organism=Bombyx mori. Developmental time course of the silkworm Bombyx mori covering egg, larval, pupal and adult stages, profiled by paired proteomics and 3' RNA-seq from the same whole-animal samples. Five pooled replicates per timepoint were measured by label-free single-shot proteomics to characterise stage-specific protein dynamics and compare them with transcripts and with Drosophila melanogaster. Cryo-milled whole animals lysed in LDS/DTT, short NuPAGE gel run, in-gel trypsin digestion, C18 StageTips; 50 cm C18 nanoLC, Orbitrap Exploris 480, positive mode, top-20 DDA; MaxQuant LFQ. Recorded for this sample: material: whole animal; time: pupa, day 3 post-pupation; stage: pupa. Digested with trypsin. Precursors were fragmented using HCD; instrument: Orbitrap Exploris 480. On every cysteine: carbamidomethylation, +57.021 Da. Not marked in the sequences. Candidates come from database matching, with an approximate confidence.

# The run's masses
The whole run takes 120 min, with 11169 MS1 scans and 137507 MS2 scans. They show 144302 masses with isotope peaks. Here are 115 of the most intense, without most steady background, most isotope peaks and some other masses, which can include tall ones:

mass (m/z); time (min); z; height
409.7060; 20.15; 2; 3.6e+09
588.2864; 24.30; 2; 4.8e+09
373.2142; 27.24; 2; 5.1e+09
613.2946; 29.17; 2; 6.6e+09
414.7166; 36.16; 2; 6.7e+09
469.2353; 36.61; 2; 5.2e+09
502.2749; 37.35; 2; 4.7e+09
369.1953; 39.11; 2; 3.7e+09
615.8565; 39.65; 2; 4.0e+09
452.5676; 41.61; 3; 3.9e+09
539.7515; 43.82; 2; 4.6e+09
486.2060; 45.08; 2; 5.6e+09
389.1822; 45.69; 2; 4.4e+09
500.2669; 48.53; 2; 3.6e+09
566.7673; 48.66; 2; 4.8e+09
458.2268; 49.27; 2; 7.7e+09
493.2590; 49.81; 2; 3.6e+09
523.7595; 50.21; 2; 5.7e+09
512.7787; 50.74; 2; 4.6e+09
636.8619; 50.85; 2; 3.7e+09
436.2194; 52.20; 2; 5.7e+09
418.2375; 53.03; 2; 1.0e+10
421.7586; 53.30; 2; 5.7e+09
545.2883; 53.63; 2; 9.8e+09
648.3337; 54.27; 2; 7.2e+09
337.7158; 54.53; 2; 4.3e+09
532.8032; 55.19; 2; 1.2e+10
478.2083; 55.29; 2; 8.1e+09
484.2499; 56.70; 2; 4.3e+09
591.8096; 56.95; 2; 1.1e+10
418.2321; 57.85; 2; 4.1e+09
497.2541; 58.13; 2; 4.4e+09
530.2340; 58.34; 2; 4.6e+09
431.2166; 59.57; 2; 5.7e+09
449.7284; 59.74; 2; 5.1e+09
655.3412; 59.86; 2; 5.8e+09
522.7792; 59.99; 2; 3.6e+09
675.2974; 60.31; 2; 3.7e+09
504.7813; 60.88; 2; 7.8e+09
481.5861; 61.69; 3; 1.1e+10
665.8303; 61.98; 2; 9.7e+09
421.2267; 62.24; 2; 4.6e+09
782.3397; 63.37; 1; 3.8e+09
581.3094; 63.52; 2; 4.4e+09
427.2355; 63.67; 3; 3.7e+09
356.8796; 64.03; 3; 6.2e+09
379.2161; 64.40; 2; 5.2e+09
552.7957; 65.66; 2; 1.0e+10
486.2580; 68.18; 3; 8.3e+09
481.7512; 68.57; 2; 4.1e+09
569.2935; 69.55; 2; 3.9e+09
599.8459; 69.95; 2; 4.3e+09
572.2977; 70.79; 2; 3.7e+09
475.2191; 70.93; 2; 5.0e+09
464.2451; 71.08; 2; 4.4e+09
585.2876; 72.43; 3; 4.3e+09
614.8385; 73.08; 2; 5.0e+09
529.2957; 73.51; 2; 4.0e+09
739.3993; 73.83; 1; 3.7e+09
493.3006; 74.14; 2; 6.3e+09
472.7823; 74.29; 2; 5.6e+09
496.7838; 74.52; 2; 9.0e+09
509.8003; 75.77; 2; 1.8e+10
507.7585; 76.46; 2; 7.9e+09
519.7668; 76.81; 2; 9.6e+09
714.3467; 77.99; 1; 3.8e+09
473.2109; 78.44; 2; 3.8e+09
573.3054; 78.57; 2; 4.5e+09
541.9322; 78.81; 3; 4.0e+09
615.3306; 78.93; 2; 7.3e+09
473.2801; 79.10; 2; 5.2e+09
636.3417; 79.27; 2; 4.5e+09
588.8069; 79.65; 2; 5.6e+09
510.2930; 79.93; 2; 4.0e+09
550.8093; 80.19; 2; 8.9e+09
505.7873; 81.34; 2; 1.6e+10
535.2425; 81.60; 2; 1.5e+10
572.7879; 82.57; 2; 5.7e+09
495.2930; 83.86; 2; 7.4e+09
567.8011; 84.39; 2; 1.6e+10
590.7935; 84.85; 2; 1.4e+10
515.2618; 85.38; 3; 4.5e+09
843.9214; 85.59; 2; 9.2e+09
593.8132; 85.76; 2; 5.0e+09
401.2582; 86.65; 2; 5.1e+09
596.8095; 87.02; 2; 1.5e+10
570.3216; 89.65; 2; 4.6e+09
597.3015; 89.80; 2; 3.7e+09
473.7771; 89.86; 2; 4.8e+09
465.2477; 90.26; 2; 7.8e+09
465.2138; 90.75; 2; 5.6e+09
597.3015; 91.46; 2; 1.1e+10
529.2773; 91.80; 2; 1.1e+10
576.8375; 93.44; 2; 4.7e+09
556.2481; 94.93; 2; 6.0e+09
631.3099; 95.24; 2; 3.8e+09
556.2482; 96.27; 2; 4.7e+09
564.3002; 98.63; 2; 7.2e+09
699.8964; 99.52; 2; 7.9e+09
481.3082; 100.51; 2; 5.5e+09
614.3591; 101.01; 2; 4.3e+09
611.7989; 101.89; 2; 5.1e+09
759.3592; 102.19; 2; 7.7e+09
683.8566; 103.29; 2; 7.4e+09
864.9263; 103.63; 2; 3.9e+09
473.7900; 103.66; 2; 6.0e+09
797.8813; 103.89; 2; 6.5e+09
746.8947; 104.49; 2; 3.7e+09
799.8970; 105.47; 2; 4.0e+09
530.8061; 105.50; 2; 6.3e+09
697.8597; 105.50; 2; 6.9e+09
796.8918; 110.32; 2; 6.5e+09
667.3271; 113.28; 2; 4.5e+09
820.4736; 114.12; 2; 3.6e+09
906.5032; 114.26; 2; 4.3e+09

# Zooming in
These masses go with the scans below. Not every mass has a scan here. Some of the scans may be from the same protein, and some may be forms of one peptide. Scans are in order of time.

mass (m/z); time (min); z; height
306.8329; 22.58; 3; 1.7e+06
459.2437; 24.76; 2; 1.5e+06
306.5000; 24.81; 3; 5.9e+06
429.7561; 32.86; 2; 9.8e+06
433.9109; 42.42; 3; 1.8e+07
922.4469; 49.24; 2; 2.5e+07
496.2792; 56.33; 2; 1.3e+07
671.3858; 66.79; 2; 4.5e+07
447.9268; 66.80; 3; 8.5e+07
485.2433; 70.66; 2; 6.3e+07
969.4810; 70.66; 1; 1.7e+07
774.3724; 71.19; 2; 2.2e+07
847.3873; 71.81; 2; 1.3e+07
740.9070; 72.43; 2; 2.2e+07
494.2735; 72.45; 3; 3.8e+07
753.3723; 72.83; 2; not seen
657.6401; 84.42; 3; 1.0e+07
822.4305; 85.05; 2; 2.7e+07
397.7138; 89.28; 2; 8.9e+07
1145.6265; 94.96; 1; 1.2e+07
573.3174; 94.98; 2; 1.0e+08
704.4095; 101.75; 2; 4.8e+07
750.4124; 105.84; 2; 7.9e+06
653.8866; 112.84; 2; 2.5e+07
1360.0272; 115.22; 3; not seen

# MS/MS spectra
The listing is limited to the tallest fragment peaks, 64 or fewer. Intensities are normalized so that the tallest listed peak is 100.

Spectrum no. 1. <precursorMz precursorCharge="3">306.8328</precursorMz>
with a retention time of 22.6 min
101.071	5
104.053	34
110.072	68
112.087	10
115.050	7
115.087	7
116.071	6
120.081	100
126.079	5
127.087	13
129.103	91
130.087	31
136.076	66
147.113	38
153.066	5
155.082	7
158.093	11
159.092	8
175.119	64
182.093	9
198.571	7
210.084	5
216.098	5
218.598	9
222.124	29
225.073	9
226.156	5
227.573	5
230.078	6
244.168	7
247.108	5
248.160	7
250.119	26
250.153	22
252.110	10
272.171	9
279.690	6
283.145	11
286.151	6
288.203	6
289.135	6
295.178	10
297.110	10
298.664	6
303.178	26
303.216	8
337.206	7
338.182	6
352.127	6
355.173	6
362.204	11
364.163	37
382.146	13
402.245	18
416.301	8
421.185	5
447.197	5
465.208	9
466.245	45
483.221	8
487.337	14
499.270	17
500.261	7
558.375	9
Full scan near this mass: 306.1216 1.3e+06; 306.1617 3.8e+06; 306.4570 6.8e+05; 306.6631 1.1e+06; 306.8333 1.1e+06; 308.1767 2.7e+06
First choice: MNDAAIKR
Posterior probability: 99%
Peak labels:
175.119: y1
104.053: M immonium
487.337: y4
158.093: y1-NH3
112.087: R-NH3 immonium
558.375: y5
416.301: y3
303.216: y2
244.168: y4 2+
337.206: y6 2+
279.690: y5 2+

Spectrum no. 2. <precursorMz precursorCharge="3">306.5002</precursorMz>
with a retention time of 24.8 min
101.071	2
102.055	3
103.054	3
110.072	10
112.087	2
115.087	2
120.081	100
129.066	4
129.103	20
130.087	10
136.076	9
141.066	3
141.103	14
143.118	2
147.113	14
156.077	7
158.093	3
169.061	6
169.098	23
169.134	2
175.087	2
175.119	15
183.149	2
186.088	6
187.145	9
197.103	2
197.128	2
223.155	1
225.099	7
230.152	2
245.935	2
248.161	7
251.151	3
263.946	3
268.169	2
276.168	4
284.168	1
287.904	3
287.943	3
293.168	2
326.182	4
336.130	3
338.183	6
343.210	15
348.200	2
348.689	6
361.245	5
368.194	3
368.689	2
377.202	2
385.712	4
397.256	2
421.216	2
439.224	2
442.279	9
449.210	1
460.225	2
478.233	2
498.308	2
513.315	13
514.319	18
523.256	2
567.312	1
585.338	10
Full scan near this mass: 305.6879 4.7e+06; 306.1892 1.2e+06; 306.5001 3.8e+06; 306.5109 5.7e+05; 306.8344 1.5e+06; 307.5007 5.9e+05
First choice: FGQSHLTK
Posterior probability: 99%
Peak labels:
120.081: F immonium
129.103: y1-H2O
147.113: y1
130.087: y1-NH3
110.072: H immonium
585.338: y5
225.099: int. SH
248.161: y2
338.183: int. SHL
348.689: y6-NH3 2+
186.088: int. GQ
361.245: y3
385.712: y7 2+
158.093: int. GQ-CO
251.151: int. HL
101.071: Q immonium
377.202: y7-NH3 2+
230.152: y2-H2O
498.308: y4
348.200: y6-H2O 2+
197.103: int. SH-CO
284.168: y5-H2O 2+
223.155: int. HL-CO

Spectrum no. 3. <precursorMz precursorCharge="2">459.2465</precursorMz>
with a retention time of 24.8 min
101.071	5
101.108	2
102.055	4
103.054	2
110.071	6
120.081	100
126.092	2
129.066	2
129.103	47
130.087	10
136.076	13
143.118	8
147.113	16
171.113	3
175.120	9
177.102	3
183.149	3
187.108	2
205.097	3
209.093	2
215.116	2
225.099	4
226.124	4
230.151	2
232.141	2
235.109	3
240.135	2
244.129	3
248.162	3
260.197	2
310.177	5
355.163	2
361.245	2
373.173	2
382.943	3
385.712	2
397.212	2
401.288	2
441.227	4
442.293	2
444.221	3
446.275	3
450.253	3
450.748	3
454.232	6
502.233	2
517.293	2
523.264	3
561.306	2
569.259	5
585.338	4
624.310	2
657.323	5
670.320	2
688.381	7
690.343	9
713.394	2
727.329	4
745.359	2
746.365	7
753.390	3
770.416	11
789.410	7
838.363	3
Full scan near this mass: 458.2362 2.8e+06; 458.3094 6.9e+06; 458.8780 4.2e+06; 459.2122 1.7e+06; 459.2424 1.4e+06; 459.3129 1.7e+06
The same neutral mass as scan 2, at another charge and at about the same time. Recurring here: that scan's y1, y2, y3, y5 and y7 2+.
First choice: FGQSHLTK
Posterior probability: 99%
Peak labels:
120.081: F immonium
129.103: y1-H2O
147.113: y1
770.416: y7
130.087: y1-NH3
110.071: H immonium
101.071: Q immonium
585.338: y5
225.099: int. SH
248.162: y2
205.097: b2
177.102: a2
753.390: y7-NH3
713.394: y6
230.151: y2-H2O
101.108: K immonium
361.245: y3
385.712: y7 2+
Likely co-fragmented peptide: FDKEQGTDGSYK [z=3] - y2 310.177, y3 397.212, y4 454.232, y5 569.259, y7 727.329

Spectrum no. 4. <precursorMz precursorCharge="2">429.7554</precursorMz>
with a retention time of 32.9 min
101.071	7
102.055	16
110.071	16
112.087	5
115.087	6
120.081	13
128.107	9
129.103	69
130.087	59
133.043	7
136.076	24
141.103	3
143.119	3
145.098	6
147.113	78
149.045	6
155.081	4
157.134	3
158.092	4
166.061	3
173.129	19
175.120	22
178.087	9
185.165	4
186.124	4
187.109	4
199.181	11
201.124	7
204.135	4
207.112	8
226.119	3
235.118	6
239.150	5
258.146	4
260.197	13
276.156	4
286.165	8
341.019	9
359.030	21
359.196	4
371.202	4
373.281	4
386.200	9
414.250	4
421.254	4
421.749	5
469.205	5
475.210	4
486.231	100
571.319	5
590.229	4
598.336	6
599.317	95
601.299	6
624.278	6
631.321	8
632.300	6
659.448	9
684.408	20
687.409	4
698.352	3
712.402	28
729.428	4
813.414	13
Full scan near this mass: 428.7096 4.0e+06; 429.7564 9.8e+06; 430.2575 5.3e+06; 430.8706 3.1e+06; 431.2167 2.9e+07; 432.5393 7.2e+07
First choice: VRDDIIK
Posterior probability: 65%
Peak labels:
486.231: b4
599.317: b5
147.113: y1
129.103: y1-H2O
130.087: y1-NH3
712.402: b6
684.408: a6
260.197: y2
571.319: a5
112.087: R-NH3 immonium
239.150: b2-NH3
469.205: b4-NH3
371.202: b3
373.281: y3

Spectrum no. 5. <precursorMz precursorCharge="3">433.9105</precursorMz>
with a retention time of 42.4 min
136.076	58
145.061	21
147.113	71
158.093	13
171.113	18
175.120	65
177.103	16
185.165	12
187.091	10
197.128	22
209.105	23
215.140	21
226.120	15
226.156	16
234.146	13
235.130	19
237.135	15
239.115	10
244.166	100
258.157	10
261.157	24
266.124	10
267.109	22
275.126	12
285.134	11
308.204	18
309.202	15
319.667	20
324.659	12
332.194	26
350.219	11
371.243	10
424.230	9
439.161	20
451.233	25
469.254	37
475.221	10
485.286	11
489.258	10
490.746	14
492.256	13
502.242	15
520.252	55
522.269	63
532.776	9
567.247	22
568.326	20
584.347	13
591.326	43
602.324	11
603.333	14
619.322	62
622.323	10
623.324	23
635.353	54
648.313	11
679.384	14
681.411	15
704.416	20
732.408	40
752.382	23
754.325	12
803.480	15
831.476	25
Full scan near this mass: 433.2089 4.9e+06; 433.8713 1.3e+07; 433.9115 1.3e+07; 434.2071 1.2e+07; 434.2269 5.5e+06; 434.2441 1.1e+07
First choice: RFESVLVHANK
Posterior probability: 99%
Peak labels:
147.113: y1
619.322: b5
520.252: b4
591.326: a5
732.408: b6
469.254: y4
332.194: y3
831.476: b7
261.157: y2
704.416: a6
568.326: y5
235.130: y4 2+
803.480: a7
502.242: b4-H2O
681.411: y6
492.256: a4
350.219: int. LVH

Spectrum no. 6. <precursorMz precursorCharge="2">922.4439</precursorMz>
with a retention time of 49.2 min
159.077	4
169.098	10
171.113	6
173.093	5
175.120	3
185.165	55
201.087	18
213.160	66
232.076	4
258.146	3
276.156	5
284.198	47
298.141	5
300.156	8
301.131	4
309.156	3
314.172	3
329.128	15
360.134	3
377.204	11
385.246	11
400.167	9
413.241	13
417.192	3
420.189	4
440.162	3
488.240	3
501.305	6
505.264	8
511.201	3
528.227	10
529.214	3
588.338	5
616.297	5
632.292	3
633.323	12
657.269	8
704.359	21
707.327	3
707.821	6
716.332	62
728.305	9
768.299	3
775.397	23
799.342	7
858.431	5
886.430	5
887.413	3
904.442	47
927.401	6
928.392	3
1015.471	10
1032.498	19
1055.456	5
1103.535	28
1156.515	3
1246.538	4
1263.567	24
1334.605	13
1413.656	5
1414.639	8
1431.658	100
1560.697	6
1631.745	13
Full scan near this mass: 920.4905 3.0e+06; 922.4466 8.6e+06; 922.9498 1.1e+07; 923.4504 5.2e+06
First choice: IVAEPACAQEAAQQTEK
Posterior probability: 99%
Peak labels:
1431.658: y13
213.160: b2
716.332: y13 2+
185.165: a2
904.442: y8
284.198: b3
1103.535: y10
1263.567: y11
775.397: y7
704.359: y6
1032.498: y9
201.087: int. AE
329.128: int. PAC
1334.605: y12
1631.745: y15
413.241: b4
633.323: y5
377.204: y3
385.246: a4
169.098: int. PA
1015.471: y9-NH3
528.227: int. PACAQ
400.167: int. PACA
300.156: int. VAE
505.264: y4
657.269: int. PACAQE
1414.639: y13-NH3
707.821: y13-NH3 2+
1560.697: y14
171.113: int. VA
886.430: y8-H2O
298.141: int. AEP
173.093: int. AE-CO
276.156: y2
1413.656: y13-H2O
616.297: y5-NH3
232.076: int. AC
1246.538: y11-NH3
488.240: y4-NH3
632.292: y11 2+
258.146: y2-H2O
887.413: y8-NH3
707.327: y13-H2O 2+
360.134: int. CAQ

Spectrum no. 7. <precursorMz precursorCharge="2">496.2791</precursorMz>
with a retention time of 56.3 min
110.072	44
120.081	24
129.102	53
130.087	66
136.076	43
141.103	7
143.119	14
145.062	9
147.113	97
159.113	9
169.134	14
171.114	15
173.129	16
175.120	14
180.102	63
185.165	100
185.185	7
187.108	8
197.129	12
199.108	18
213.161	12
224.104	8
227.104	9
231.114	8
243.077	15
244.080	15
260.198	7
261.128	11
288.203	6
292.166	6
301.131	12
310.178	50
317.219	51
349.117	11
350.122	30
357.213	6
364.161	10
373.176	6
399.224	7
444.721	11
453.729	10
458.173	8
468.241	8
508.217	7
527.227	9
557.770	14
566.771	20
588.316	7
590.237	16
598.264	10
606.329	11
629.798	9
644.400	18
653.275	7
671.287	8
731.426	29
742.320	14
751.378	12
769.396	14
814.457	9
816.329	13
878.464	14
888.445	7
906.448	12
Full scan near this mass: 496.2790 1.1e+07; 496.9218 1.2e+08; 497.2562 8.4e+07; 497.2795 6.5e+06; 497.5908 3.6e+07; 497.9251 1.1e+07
First choice: IM(ox)SPTSLVK
Posterior probability: 98%
Peak labels:
147.113: y1
130.087: y1-NH3
129.102: y1-H2O
731.426: y7
644.400: y6
878.464: y8
197.129: b2-CH4SO
261.128: b2
357.213: y7-H2O 2+

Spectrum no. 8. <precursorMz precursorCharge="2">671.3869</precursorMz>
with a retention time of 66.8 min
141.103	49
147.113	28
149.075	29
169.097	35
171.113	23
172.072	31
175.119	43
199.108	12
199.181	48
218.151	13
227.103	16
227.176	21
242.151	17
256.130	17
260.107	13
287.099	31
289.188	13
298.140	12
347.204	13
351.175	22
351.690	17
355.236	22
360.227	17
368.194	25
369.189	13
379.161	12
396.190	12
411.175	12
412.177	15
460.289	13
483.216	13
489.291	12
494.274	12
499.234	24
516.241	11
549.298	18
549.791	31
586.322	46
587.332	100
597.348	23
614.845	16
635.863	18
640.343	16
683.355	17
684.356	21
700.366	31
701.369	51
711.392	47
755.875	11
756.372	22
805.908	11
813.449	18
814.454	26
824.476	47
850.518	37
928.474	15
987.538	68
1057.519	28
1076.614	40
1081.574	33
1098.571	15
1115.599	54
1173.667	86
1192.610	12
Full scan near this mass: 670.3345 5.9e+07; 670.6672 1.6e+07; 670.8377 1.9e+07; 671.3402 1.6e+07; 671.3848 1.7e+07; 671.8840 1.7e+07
First choice: ILQYINHLATR
Posterior probability: 99%
Peak labels:
987.538: y8
1115.599: y9
199.181: a2
824.476: y7
711.392: y6
175.119: y1
549.791: y9-NH3 2+
597.348: y5
355.236: b3
227.176: b2
549.298: y9-H2O 2+
614.845: y10 2+
1098.571: y9-NH3
347.204: y3
460.289: y4
494.274: y8 2+

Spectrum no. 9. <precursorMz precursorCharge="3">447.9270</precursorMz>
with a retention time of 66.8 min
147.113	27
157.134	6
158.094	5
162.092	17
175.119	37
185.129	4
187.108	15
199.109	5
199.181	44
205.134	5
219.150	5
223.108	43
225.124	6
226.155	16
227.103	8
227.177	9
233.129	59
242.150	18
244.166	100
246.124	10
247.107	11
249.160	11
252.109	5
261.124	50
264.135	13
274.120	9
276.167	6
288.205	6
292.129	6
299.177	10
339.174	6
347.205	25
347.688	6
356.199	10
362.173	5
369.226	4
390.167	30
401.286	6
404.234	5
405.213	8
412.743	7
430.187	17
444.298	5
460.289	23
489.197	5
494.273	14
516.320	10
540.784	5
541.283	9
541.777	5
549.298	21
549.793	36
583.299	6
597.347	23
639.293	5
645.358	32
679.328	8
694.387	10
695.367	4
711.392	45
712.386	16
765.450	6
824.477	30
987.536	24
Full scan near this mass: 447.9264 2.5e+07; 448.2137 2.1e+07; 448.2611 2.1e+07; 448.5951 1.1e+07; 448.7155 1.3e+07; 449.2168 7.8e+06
The same neutral mass as scan 8, at another charge and at about the same time. The peaks in common include that scan's y1, y3, y4, y5, y6, y7, y8 and y8 2+.
First choice: ILQYINHLATR
Posterior probability: 99%
Peak labels:
711.392: y6
199.181: a2
175.119: y1
549.793: y9-NH3 2+
824.477: y7
347.205: y3
987.536: y8
460.289: y4
597.347: y5
549.298: y9-H2O 2+
494.273: y8 2+
356.199: y6 2+
299.177: y5 2+
227.177: b2
405.213: int. LQY
412.743: y7 2+
276.167: y2
347.688: y6-NH3 2+
158.094: y1-NH3
404.234: y7-NH3 2+

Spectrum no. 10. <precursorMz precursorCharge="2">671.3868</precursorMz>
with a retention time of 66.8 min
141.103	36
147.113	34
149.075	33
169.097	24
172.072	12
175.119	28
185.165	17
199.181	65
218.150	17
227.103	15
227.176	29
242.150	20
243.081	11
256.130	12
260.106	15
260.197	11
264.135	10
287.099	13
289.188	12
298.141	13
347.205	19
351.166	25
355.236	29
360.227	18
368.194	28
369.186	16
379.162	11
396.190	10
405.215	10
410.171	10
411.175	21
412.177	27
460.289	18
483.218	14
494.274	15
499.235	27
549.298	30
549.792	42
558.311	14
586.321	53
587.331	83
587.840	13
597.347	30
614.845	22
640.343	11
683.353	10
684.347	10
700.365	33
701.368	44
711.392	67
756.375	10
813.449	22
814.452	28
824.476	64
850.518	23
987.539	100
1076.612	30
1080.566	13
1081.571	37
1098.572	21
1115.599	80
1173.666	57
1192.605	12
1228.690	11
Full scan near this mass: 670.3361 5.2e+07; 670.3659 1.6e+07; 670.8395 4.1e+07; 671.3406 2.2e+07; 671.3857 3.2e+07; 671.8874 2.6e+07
Same neutral mass as scan 9, at another charge and at about the same time. Shared peaks include scan 9's y1, y3, y4, y5, y6, y7, y8 and y8 2+.
First choice: ILQYINHLATR
Posterior probability: 99%
Peak labels:
987.539: y8
1115.599: y9
711.392: y6
199.181: a2
824.476: y7
549.792: y9-NH3 2+
549.298: y9-H2O 2+
597.347: y5
355.236: b3
227.176: b2
175.119: y1
614.845: y10 2+
1098.572: y9-NH3
242.150: int. LQ
347.205: y3
460.289: y4
494.274: y8 2+
1228.690: y10
405.215: int. LQY

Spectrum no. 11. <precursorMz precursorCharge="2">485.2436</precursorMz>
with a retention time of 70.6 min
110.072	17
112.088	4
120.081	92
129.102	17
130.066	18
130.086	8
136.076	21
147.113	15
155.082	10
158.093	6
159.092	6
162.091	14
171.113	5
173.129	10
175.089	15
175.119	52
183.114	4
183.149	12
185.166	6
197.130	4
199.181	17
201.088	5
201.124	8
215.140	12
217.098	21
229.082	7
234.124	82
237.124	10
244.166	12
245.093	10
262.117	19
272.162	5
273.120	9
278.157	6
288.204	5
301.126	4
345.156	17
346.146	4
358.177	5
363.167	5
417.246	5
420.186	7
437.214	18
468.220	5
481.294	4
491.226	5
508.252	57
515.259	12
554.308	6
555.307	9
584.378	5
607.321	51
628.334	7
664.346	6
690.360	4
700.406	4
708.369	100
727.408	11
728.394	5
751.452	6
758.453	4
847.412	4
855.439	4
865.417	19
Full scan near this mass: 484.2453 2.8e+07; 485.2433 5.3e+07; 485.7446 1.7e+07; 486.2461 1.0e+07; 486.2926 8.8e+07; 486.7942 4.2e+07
First choice: NFTVAFDR
Posterior probability: 99%
Peak labels:
708.369: y6
120.081: F immonium
234.124: a2
508.252: y4
175.119: y1
607.321: y5
262.117: b2
437.214: y3
345.156: b3-H2O
515.259: b5-H2O
173.129: int. TV-CO
245.093: b2-NH3
273.120: y2-NH3
201.124: int. TV
420.186: y3-NH3
158.093: y1-NH3
272.162: int. TVA
363.167: b3
171.113: int. VA
491.226: y4-NH3
183.114: int. TV-H2O
690.360: y6-H2O
855.439: y7
112.088: R-NH3 immonium

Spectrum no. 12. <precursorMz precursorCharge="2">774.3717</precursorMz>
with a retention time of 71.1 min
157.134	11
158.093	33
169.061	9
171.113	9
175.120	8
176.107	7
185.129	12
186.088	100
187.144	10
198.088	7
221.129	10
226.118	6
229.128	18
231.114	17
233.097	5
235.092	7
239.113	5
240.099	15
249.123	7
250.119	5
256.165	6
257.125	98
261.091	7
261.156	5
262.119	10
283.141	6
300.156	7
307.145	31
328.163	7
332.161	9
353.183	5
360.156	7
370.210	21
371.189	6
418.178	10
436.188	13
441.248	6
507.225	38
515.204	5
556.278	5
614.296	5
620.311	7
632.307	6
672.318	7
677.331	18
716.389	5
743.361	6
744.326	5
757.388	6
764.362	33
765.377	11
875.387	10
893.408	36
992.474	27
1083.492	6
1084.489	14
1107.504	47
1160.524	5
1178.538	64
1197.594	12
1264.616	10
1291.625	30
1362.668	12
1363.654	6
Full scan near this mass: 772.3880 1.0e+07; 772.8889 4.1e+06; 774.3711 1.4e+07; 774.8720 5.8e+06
First choice: NAALADVESGIAECK
Posterior probability: 99%
Peak labels:
186.088: b2
257.125: b3
1178.538: y11
1107.504: y10
507.225: y4
893.408: y8
158.093: a2
764.362: y7
307.145: y2
1291.625: y12
992.474: y9
370.210: b4
677.331: y6
229.128: a3
240.099: b3-NH3
436.188: y3
185.129: int. AL
1362.668: y13
157.134: int. AL-CO
765.377: precursor-H2O 2+
418.178: y3-H2O
171.113: int. GI
169.061: b2-NH3
300.156: int. LAD
620.311: y5
256.165: int. AAL
441.248: b5
556.278: b6
239.113: b3-H2O
1160.524: y11-H2O
353.183: b4-NH3

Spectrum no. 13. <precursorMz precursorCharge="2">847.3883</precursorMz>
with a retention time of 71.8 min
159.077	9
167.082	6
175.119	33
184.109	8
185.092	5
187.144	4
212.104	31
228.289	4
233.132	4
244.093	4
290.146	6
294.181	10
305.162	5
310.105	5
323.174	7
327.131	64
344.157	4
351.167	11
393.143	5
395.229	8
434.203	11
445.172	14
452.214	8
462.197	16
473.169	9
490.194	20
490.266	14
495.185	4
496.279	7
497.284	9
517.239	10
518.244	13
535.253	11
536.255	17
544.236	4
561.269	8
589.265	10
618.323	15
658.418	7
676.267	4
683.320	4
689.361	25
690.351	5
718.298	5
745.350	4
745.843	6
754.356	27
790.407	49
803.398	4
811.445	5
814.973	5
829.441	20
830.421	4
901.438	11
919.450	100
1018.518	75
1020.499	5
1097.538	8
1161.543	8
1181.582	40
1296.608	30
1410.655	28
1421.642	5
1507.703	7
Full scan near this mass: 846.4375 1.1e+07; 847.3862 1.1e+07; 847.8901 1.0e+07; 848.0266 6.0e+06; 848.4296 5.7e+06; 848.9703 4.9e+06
First choice: DAPNDYVETAQSLDR
Posterior probability: 99%
Peak labels:
919.450: y8
1018.518: y9
327.131: int. PND
790.407: y7
1181.582: y10
175.119: y1
212.104: int. PN
1296.608: y11
1410.655: y12
754.356: y13 2+
689.361: y6
490.194: int. PNDY
618.323: y5
490.266: y4
901.438: y8-H2O
589.265: int. PNDYV
159.077: a2
184.109: int. PN-CO
1507.703: y13
290.146: y2
745.843: y13-NH3 2+
393.143: int. NDY
495.185: b5-H2O
745.350: y13-H2O 2+

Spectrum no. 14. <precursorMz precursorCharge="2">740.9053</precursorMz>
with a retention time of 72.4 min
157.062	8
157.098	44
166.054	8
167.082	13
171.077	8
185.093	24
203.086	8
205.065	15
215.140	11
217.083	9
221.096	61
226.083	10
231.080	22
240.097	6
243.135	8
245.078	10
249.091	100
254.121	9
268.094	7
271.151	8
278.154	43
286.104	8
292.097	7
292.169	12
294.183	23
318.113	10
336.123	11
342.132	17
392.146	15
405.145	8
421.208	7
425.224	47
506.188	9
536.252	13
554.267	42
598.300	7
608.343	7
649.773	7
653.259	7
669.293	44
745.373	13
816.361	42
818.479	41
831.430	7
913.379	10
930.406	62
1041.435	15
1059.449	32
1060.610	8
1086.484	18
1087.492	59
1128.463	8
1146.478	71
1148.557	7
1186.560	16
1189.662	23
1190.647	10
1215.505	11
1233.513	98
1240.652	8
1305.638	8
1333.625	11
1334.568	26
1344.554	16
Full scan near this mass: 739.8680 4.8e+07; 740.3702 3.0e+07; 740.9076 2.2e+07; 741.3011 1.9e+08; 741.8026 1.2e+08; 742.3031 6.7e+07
First choice: YKEELPLYQGLK
Posterior probability: 90%
Peak labels:
818.479: y7
1189.662: y10
292.169: b2
1060.610: y9
421.208: b3
608.343: y5
Likely co-fragmented peptide: M(ox)TSSENFDEFMK [z=2] - b2 249.091, y2 278.154, b3 336.123, y3 425.224, y4 554.267, y5 669.293, y6 816.361, y7 930.406, y8 1059.449, y9 1146.478, y10 1233.513, y11 1334.568

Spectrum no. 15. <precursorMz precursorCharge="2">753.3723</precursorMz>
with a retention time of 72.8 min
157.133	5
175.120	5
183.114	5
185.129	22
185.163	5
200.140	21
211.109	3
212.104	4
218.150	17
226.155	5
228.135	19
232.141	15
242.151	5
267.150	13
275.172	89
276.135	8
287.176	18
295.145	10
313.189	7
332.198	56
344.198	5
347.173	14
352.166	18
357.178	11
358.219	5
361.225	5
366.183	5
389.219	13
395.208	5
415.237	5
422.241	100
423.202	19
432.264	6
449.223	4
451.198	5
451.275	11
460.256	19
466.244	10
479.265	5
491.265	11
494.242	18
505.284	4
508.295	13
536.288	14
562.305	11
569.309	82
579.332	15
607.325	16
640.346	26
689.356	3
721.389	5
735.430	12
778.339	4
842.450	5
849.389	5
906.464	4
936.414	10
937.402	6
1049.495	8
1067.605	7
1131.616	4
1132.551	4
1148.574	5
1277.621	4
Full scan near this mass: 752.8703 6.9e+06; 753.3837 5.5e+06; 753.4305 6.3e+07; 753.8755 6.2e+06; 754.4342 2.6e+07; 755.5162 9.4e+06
First choice: NLEVLSANCDEIK as its M+1 isotope
Posterior probability: 85%
Peak labels:
200.140: a2
228.135: b2
357.178: b3
936.414: y8
1049.495: y9
1148.574: y10
849.389: y7
778.339: y6
1277.621: y11
211.109: b2-NH3

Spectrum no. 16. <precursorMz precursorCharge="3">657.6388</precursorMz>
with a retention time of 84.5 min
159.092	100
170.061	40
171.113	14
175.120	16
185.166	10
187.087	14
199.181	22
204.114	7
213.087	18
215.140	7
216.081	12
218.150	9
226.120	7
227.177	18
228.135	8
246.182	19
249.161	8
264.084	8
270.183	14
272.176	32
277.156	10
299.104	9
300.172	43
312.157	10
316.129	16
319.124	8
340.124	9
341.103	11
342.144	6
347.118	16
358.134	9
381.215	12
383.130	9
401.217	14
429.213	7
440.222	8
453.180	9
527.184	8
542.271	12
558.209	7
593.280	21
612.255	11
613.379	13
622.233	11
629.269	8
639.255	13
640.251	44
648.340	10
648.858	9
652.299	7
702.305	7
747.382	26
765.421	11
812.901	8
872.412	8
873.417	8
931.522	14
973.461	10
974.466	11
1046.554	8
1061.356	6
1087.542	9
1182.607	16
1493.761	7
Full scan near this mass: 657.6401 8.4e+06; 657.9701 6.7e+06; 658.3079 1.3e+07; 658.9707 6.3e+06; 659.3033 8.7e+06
First choice: WCMPDVSSDKYNLEVK
Posterior probability: 90%
Peak labels:
159.092: W immonium
747.382: y13 2+
246.182: y2
347.118: b2
1182.607: y10
542.271: y14 3+
765.421: y6
312.157: int. PDV
812.901: y14 2+
319.124: a2
1493.761: y13
Likely co-fragmented peptide: LLLTGLGEDPER [z=2] - y1 175.120, b2 227.177, y3 401.217, y6 702.305, y8 872.412, y9 973.461

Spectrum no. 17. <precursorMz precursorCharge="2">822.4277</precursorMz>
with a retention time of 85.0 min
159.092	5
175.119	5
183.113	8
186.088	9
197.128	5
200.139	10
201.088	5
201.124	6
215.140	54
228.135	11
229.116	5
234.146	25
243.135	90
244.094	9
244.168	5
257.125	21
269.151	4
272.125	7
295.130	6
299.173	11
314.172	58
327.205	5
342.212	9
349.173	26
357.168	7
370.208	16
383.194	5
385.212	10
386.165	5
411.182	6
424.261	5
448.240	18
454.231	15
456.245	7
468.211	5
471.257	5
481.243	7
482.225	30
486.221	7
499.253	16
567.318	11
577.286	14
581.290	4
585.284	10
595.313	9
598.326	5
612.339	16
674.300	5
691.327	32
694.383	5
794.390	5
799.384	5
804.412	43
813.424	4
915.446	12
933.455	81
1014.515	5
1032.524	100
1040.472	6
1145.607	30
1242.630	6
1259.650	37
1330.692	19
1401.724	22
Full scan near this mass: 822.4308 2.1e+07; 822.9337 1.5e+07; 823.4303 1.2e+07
First choice: LEAANLVELNEVDSK
Posterior probability: 99%
Peak labels:
1032.524: y9
243.135: b2
933.455: y8
314.172: b3
215.140: a2
804.412: y7
1259.650: y11
691.327: y6
1145.607: y10
482.225: b5-NH3
349.173: y3
234.146: y2
1401.724: y13
257.125: int. AAN
1330.692: y12
448.240: y4
370.208: int. AANL
499.253: b5
612.339: b6
577.286: y5
915.446: y8-H2O
299.173: int. ANL
228.135: int. NL
385.212: b4
200.139: int. NL-CO
244.094: int. NE
595.313: b6-NH3
186.088: int. AN
481.243: b5-H2O
272.125: int. EAA
486.221: int. ELNE
456.245: int. NLVE
1242.630: y11-NH3
386.165: int. EAAN
1014.515: y9-H2O
471.257: a5
201.088: int. EA
694.383: b7-NH3
327.205: int. NLV
674.300: y6-NH3
813.424: precursor-H2O 2+

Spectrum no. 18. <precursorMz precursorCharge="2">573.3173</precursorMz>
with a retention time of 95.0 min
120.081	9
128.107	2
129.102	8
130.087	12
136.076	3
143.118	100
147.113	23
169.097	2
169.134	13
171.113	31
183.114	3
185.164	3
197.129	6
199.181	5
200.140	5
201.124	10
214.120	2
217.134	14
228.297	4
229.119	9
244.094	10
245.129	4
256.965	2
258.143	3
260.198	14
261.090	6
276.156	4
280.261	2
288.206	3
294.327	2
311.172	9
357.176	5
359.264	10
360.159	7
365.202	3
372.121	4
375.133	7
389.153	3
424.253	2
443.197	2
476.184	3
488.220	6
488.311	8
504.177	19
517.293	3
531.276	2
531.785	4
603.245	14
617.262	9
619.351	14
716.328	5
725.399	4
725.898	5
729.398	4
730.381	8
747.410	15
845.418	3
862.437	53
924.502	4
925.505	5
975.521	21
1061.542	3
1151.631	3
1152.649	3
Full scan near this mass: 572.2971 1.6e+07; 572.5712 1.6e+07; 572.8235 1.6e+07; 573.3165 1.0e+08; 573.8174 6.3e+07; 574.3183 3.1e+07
First choice: GLLDQMEVIK
Posterior probability: 99%
Peak labels:
143.118: a2
862.437: y7
171.113: b2
147.113: y1
975.521: y8
504.177: int. DQME
747.410: y6
619.351: y5
260.198: y2
130.087: y1-NH3
359.264: y3
244.094: int. DQ
201.124: int. LD-CO
229.119: int. LD
730.381: y6-NH3
129.102: y1-H2O
488.311: y4
360.159: int. MEV
375.133: int. DQM
488.220: int. LDQM
261.090: int. ME
357.176: int. LDQ
729.398: y6-H2O
845.418: y7-NH3
389.153: int. QME
365.202: y6-H2O 2+

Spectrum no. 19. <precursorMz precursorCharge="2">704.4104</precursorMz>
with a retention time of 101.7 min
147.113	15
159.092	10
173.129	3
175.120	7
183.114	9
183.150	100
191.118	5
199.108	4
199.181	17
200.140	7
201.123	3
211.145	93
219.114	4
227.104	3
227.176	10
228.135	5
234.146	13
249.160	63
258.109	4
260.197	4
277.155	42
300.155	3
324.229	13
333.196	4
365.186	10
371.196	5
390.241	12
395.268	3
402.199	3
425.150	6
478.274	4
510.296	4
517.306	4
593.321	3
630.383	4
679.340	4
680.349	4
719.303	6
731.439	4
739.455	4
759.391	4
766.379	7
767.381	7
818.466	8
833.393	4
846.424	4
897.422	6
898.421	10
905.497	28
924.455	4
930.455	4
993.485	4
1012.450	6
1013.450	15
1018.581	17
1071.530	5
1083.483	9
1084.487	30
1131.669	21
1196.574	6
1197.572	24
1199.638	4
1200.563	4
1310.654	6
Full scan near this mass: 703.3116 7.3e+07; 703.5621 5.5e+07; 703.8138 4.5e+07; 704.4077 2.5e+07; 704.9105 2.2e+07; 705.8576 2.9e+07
First choice: YILLSSTLQELK
Posterior probability: 99%
Peak labels:
249.160: a2
277.155: b2
905.497: y8
1131.669: y10
1018.581: y9
147.113: y1
390.241: b3
818.466: y7
371.196: int. LQE
517.306: y4
630.383: y5
731.439: y6
260.197: y2

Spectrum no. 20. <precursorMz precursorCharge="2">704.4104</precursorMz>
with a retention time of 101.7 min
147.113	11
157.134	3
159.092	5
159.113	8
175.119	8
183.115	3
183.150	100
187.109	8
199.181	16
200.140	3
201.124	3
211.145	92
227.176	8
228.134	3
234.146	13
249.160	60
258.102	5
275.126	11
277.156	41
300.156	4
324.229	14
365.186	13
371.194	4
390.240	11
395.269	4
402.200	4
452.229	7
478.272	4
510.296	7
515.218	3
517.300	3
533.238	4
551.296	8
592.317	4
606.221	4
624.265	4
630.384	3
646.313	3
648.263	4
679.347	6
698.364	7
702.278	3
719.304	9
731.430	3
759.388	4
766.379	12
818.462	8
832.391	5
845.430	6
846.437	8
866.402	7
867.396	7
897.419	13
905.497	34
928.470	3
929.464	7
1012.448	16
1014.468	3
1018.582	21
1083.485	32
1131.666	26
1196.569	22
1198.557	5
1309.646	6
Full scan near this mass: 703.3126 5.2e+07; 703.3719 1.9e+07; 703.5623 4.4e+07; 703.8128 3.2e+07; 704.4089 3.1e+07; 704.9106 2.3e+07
The same precursor as scan 19 and at about the same time. Shared peaks include scan 19's y1, y4, y5, y6, y7, y8, y9 and y10.
First choice: YILLSSTLQELK
Posterior probability: 99%
Peak labels:
249.160: a2
277.156: b2
905.497: y8
1131.666: y10
1018.582: y9
390.240: b3
147.113: y1
818.462: y7
371.194: int. LQE
517.300: y4
630.384: y5
731.430: y6

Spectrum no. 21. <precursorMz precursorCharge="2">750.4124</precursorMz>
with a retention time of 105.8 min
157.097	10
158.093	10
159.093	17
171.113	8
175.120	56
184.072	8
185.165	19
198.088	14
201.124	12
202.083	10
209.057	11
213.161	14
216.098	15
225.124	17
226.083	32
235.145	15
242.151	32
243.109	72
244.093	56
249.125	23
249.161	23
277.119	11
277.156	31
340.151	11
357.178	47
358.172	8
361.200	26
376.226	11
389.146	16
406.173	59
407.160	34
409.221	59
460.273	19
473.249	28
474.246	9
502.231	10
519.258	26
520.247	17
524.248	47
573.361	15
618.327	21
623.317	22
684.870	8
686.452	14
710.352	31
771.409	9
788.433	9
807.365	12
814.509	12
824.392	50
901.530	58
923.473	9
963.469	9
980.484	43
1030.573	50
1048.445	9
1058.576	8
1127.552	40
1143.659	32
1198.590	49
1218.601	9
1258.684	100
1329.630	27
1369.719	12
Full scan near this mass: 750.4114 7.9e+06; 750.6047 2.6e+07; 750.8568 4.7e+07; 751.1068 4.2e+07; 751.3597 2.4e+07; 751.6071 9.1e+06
First choice: IQDLESQLLVWR
Posterior probability: 99%
Peak labels:
1258.684: y10
901.530: y7
175.120: y1
1030.573: y8
357.178: b3
242.151: b2
1143.659: y9
361.200: y2
460.273: y3
159.093: W immonium
225.124: b2-NH3
1369.719: y11-NH3
340.151: b3-NH3
158.093: y1-NH3
684.870: y11-H2O 2+

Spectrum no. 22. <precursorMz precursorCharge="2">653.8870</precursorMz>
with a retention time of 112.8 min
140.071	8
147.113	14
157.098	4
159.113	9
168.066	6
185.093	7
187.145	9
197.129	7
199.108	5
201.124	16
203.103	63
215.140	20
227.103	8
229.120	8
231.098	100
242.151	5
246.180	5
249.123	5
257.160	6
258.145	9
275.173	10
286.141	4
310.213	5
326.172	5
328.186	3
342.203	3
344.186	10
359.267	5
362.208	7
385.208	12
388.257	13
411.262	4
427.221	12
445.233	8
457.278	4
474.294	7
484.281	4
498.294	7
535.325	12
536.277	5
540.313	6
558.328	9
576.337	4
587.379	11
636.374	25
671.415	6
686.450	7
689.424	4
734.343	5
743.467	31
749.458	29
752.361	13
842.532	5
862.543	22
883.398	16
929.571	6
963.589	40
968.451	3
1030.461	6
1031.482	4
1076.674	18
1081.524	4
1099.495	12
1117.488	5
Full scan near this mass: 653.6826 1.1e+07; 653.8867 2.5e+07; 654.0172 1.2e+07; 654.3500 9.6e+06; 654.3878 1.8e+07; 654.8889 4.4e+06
First choice: TEITLLTFLQK
Posterior probability: 99%
Peak labels:
231.098: b2
203.103: a2
963.589: y8
749.458: y6
636.374: y5
862.543: y7
215.140: int. IT
1076.674: y9
147.113: y1
388.257: y3
535.325: y4
427.221: b4-H2O
344.186: b3
275.173: y2
187.145: int. IT-CO
258.145: y2-NH3
445.233: b4
362.208: int. LTF
197.129: int. IT-H2O
257.160: y2-H2O
242.151: int. LQ
249.123: int. TF
326.172: b3-H2O
Likely co-fragmented peptide: DLGIHSEMFSVGVIDLVK [z=3] - b2 229.120, y2 246.180, b3 286.141, y3 359.267, y4 474.294, y5 587.379, y6 686.450, y7 743.467, b7 752.361, y8 842.532, b8 883.398, y9 929.571

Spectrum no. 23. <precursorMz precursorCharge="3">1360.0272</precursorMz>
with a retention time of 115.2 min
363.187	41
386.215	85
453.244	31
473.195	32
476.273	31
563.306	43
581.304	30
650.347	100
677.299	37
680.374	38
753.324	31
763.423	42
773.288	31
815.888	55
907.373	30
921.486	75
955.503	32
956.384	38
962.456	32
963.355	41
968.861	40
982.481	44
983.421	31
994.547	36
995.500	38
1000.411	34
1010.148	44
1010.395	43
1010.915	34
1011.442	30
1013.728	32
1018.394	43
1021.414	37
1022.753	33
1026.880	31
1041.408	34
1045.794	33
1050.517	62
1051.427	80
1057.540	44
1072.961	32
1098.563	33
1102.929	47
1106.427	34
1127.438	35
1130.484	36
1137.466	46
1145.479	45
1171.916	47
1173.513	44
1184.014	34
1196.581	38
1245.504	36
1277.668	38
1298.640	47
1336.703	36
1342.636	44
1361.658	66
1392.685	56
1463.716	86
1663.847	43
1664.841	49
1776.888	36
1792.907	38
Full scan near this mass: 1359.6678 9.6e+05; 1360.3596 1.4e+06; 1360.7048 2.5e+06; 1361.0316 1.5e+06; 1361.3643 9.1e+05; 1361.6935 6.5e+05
First choice: NIPAGQVNSIIDYLDNEFVALQSLADNLESALSSLESK
Posterior probability: 90%
Peak labels:
650.347: y6
1463.716: y14
921.486: y9
1050.517: y10
1392.685: y13
1664.841: y16 M+1
1663.847: y16
563.306: y5
763.423: y7
363.187: y3
680.374: b7
1277.668: y12
994.547: b10
453.244: b5
476.273: y4
581.304: b6

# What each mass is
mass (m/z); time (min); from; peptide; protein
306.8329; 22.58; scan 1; MNDAAIKR; Nesprin-1 (A0A8R2LZD3)
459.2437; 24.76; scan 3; FGQSHLTK; Nesprin-1 (A0A8R2LZD3)
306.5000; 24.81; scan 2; FGQSHLTK; Nesprin-1 (A0A8R2LZD3)
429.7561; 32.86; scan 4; VRDDIIK (uncertain); Nesprin-1 (A0A8R2LZD3), if the peptide is right
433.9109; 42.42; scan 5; RFESVLVHANK; Nesprin-1 (A0A8R2LZD3)
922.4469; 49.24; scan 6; IVAEPACAQEAAQQTEK; Nesprin-1 (A0A8R2LZD3)
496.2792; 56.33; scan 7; IM(ox)SPTSLVK; Nesprin-1 (A0A8R2LZD3)
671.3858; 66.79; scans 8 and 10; ILQYINHLATR; Nesprin-1 (A0A8R2LZD3)
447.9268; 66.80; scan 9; ILQYINHLATR; Nesprin-1 (A0A8R2LZD3)
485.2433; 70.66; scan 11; NFTVAFDR; Nesprin-1 (A0A8R2LZD3)
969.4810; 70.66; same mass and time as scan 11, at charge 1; NFTVAFDR; Nesprin-1 (A0A8R2LZD3)
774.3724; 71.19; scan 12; NAALADVESGIAECK; Nesprin-1 (A0A8R2LZD3)
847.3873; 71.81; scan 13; DAPNDYVETAQSLDR; Nesprin-1 (A0A8R2LZD3)
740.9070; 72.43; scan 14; YKEELPLYQGLK; Nesprin-1 (A0A8R2LZD3)
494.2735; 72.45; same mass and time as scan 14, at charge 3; YKEELPLYQGLK; Nesprin-1 (A0A8R2LZD3)
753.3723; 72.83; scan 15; NLEVLSANCDEIK as its M+1 isotope; Nesprin-1 (A0A8R2LZD3)
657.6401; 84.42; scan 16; WCMPDVSSDKYNLEVK; Nesprin-1 (A0A8R2LZD3)
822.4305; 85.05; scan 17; LEAANLVELNEVDSK; Nesprin-1 (A0A8R2LZD3)
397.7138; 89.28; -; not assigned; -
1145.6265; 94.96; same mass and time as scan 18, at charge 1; GLLDQMEVIK; Nesprin-1 (A0A8R2LZD3)
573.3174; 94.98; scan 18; GLLDQMEVIK; Nesprin-1 (A0A8R2LZD3)
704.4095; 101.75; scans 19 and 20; YILLSSTLQELK; Nesprin-1 (A0A8R2LZD3)
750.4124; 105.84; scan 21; IQDLESQLLVWR; Nesprin-1 (A0A8R2LZD3)
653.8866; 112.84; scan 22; TEITLLTFLQK; Nesprin-1 (A0A8R2LZD3)
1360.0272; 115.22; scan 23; NIPAGQVNSIIDYLDNEFVALQSLADNLESALSSLESK; Nesprin-1 (A0A8R2LZD3)

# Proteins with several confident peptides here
- Scans 1, 2, 3, 5, 6, 7, 8, 9, 10, 11, 12, 13, 14, 15, 16, 17, 18, 19, 20, 21, 22 and 23: 18 peptides of Nesprin-1 (A0A8R2LZD3). These scans cover residues 2076-2084, 2214-2233, 2247-2261, 2274-2283, 2315-2334, 2365-2384, 2400-2437, 2525-2546, 2568-2598, 2613-2629, 2633-2645, 2678-2692 and 2729-2739 of its 16957 residues. Scan 4 may belong here too.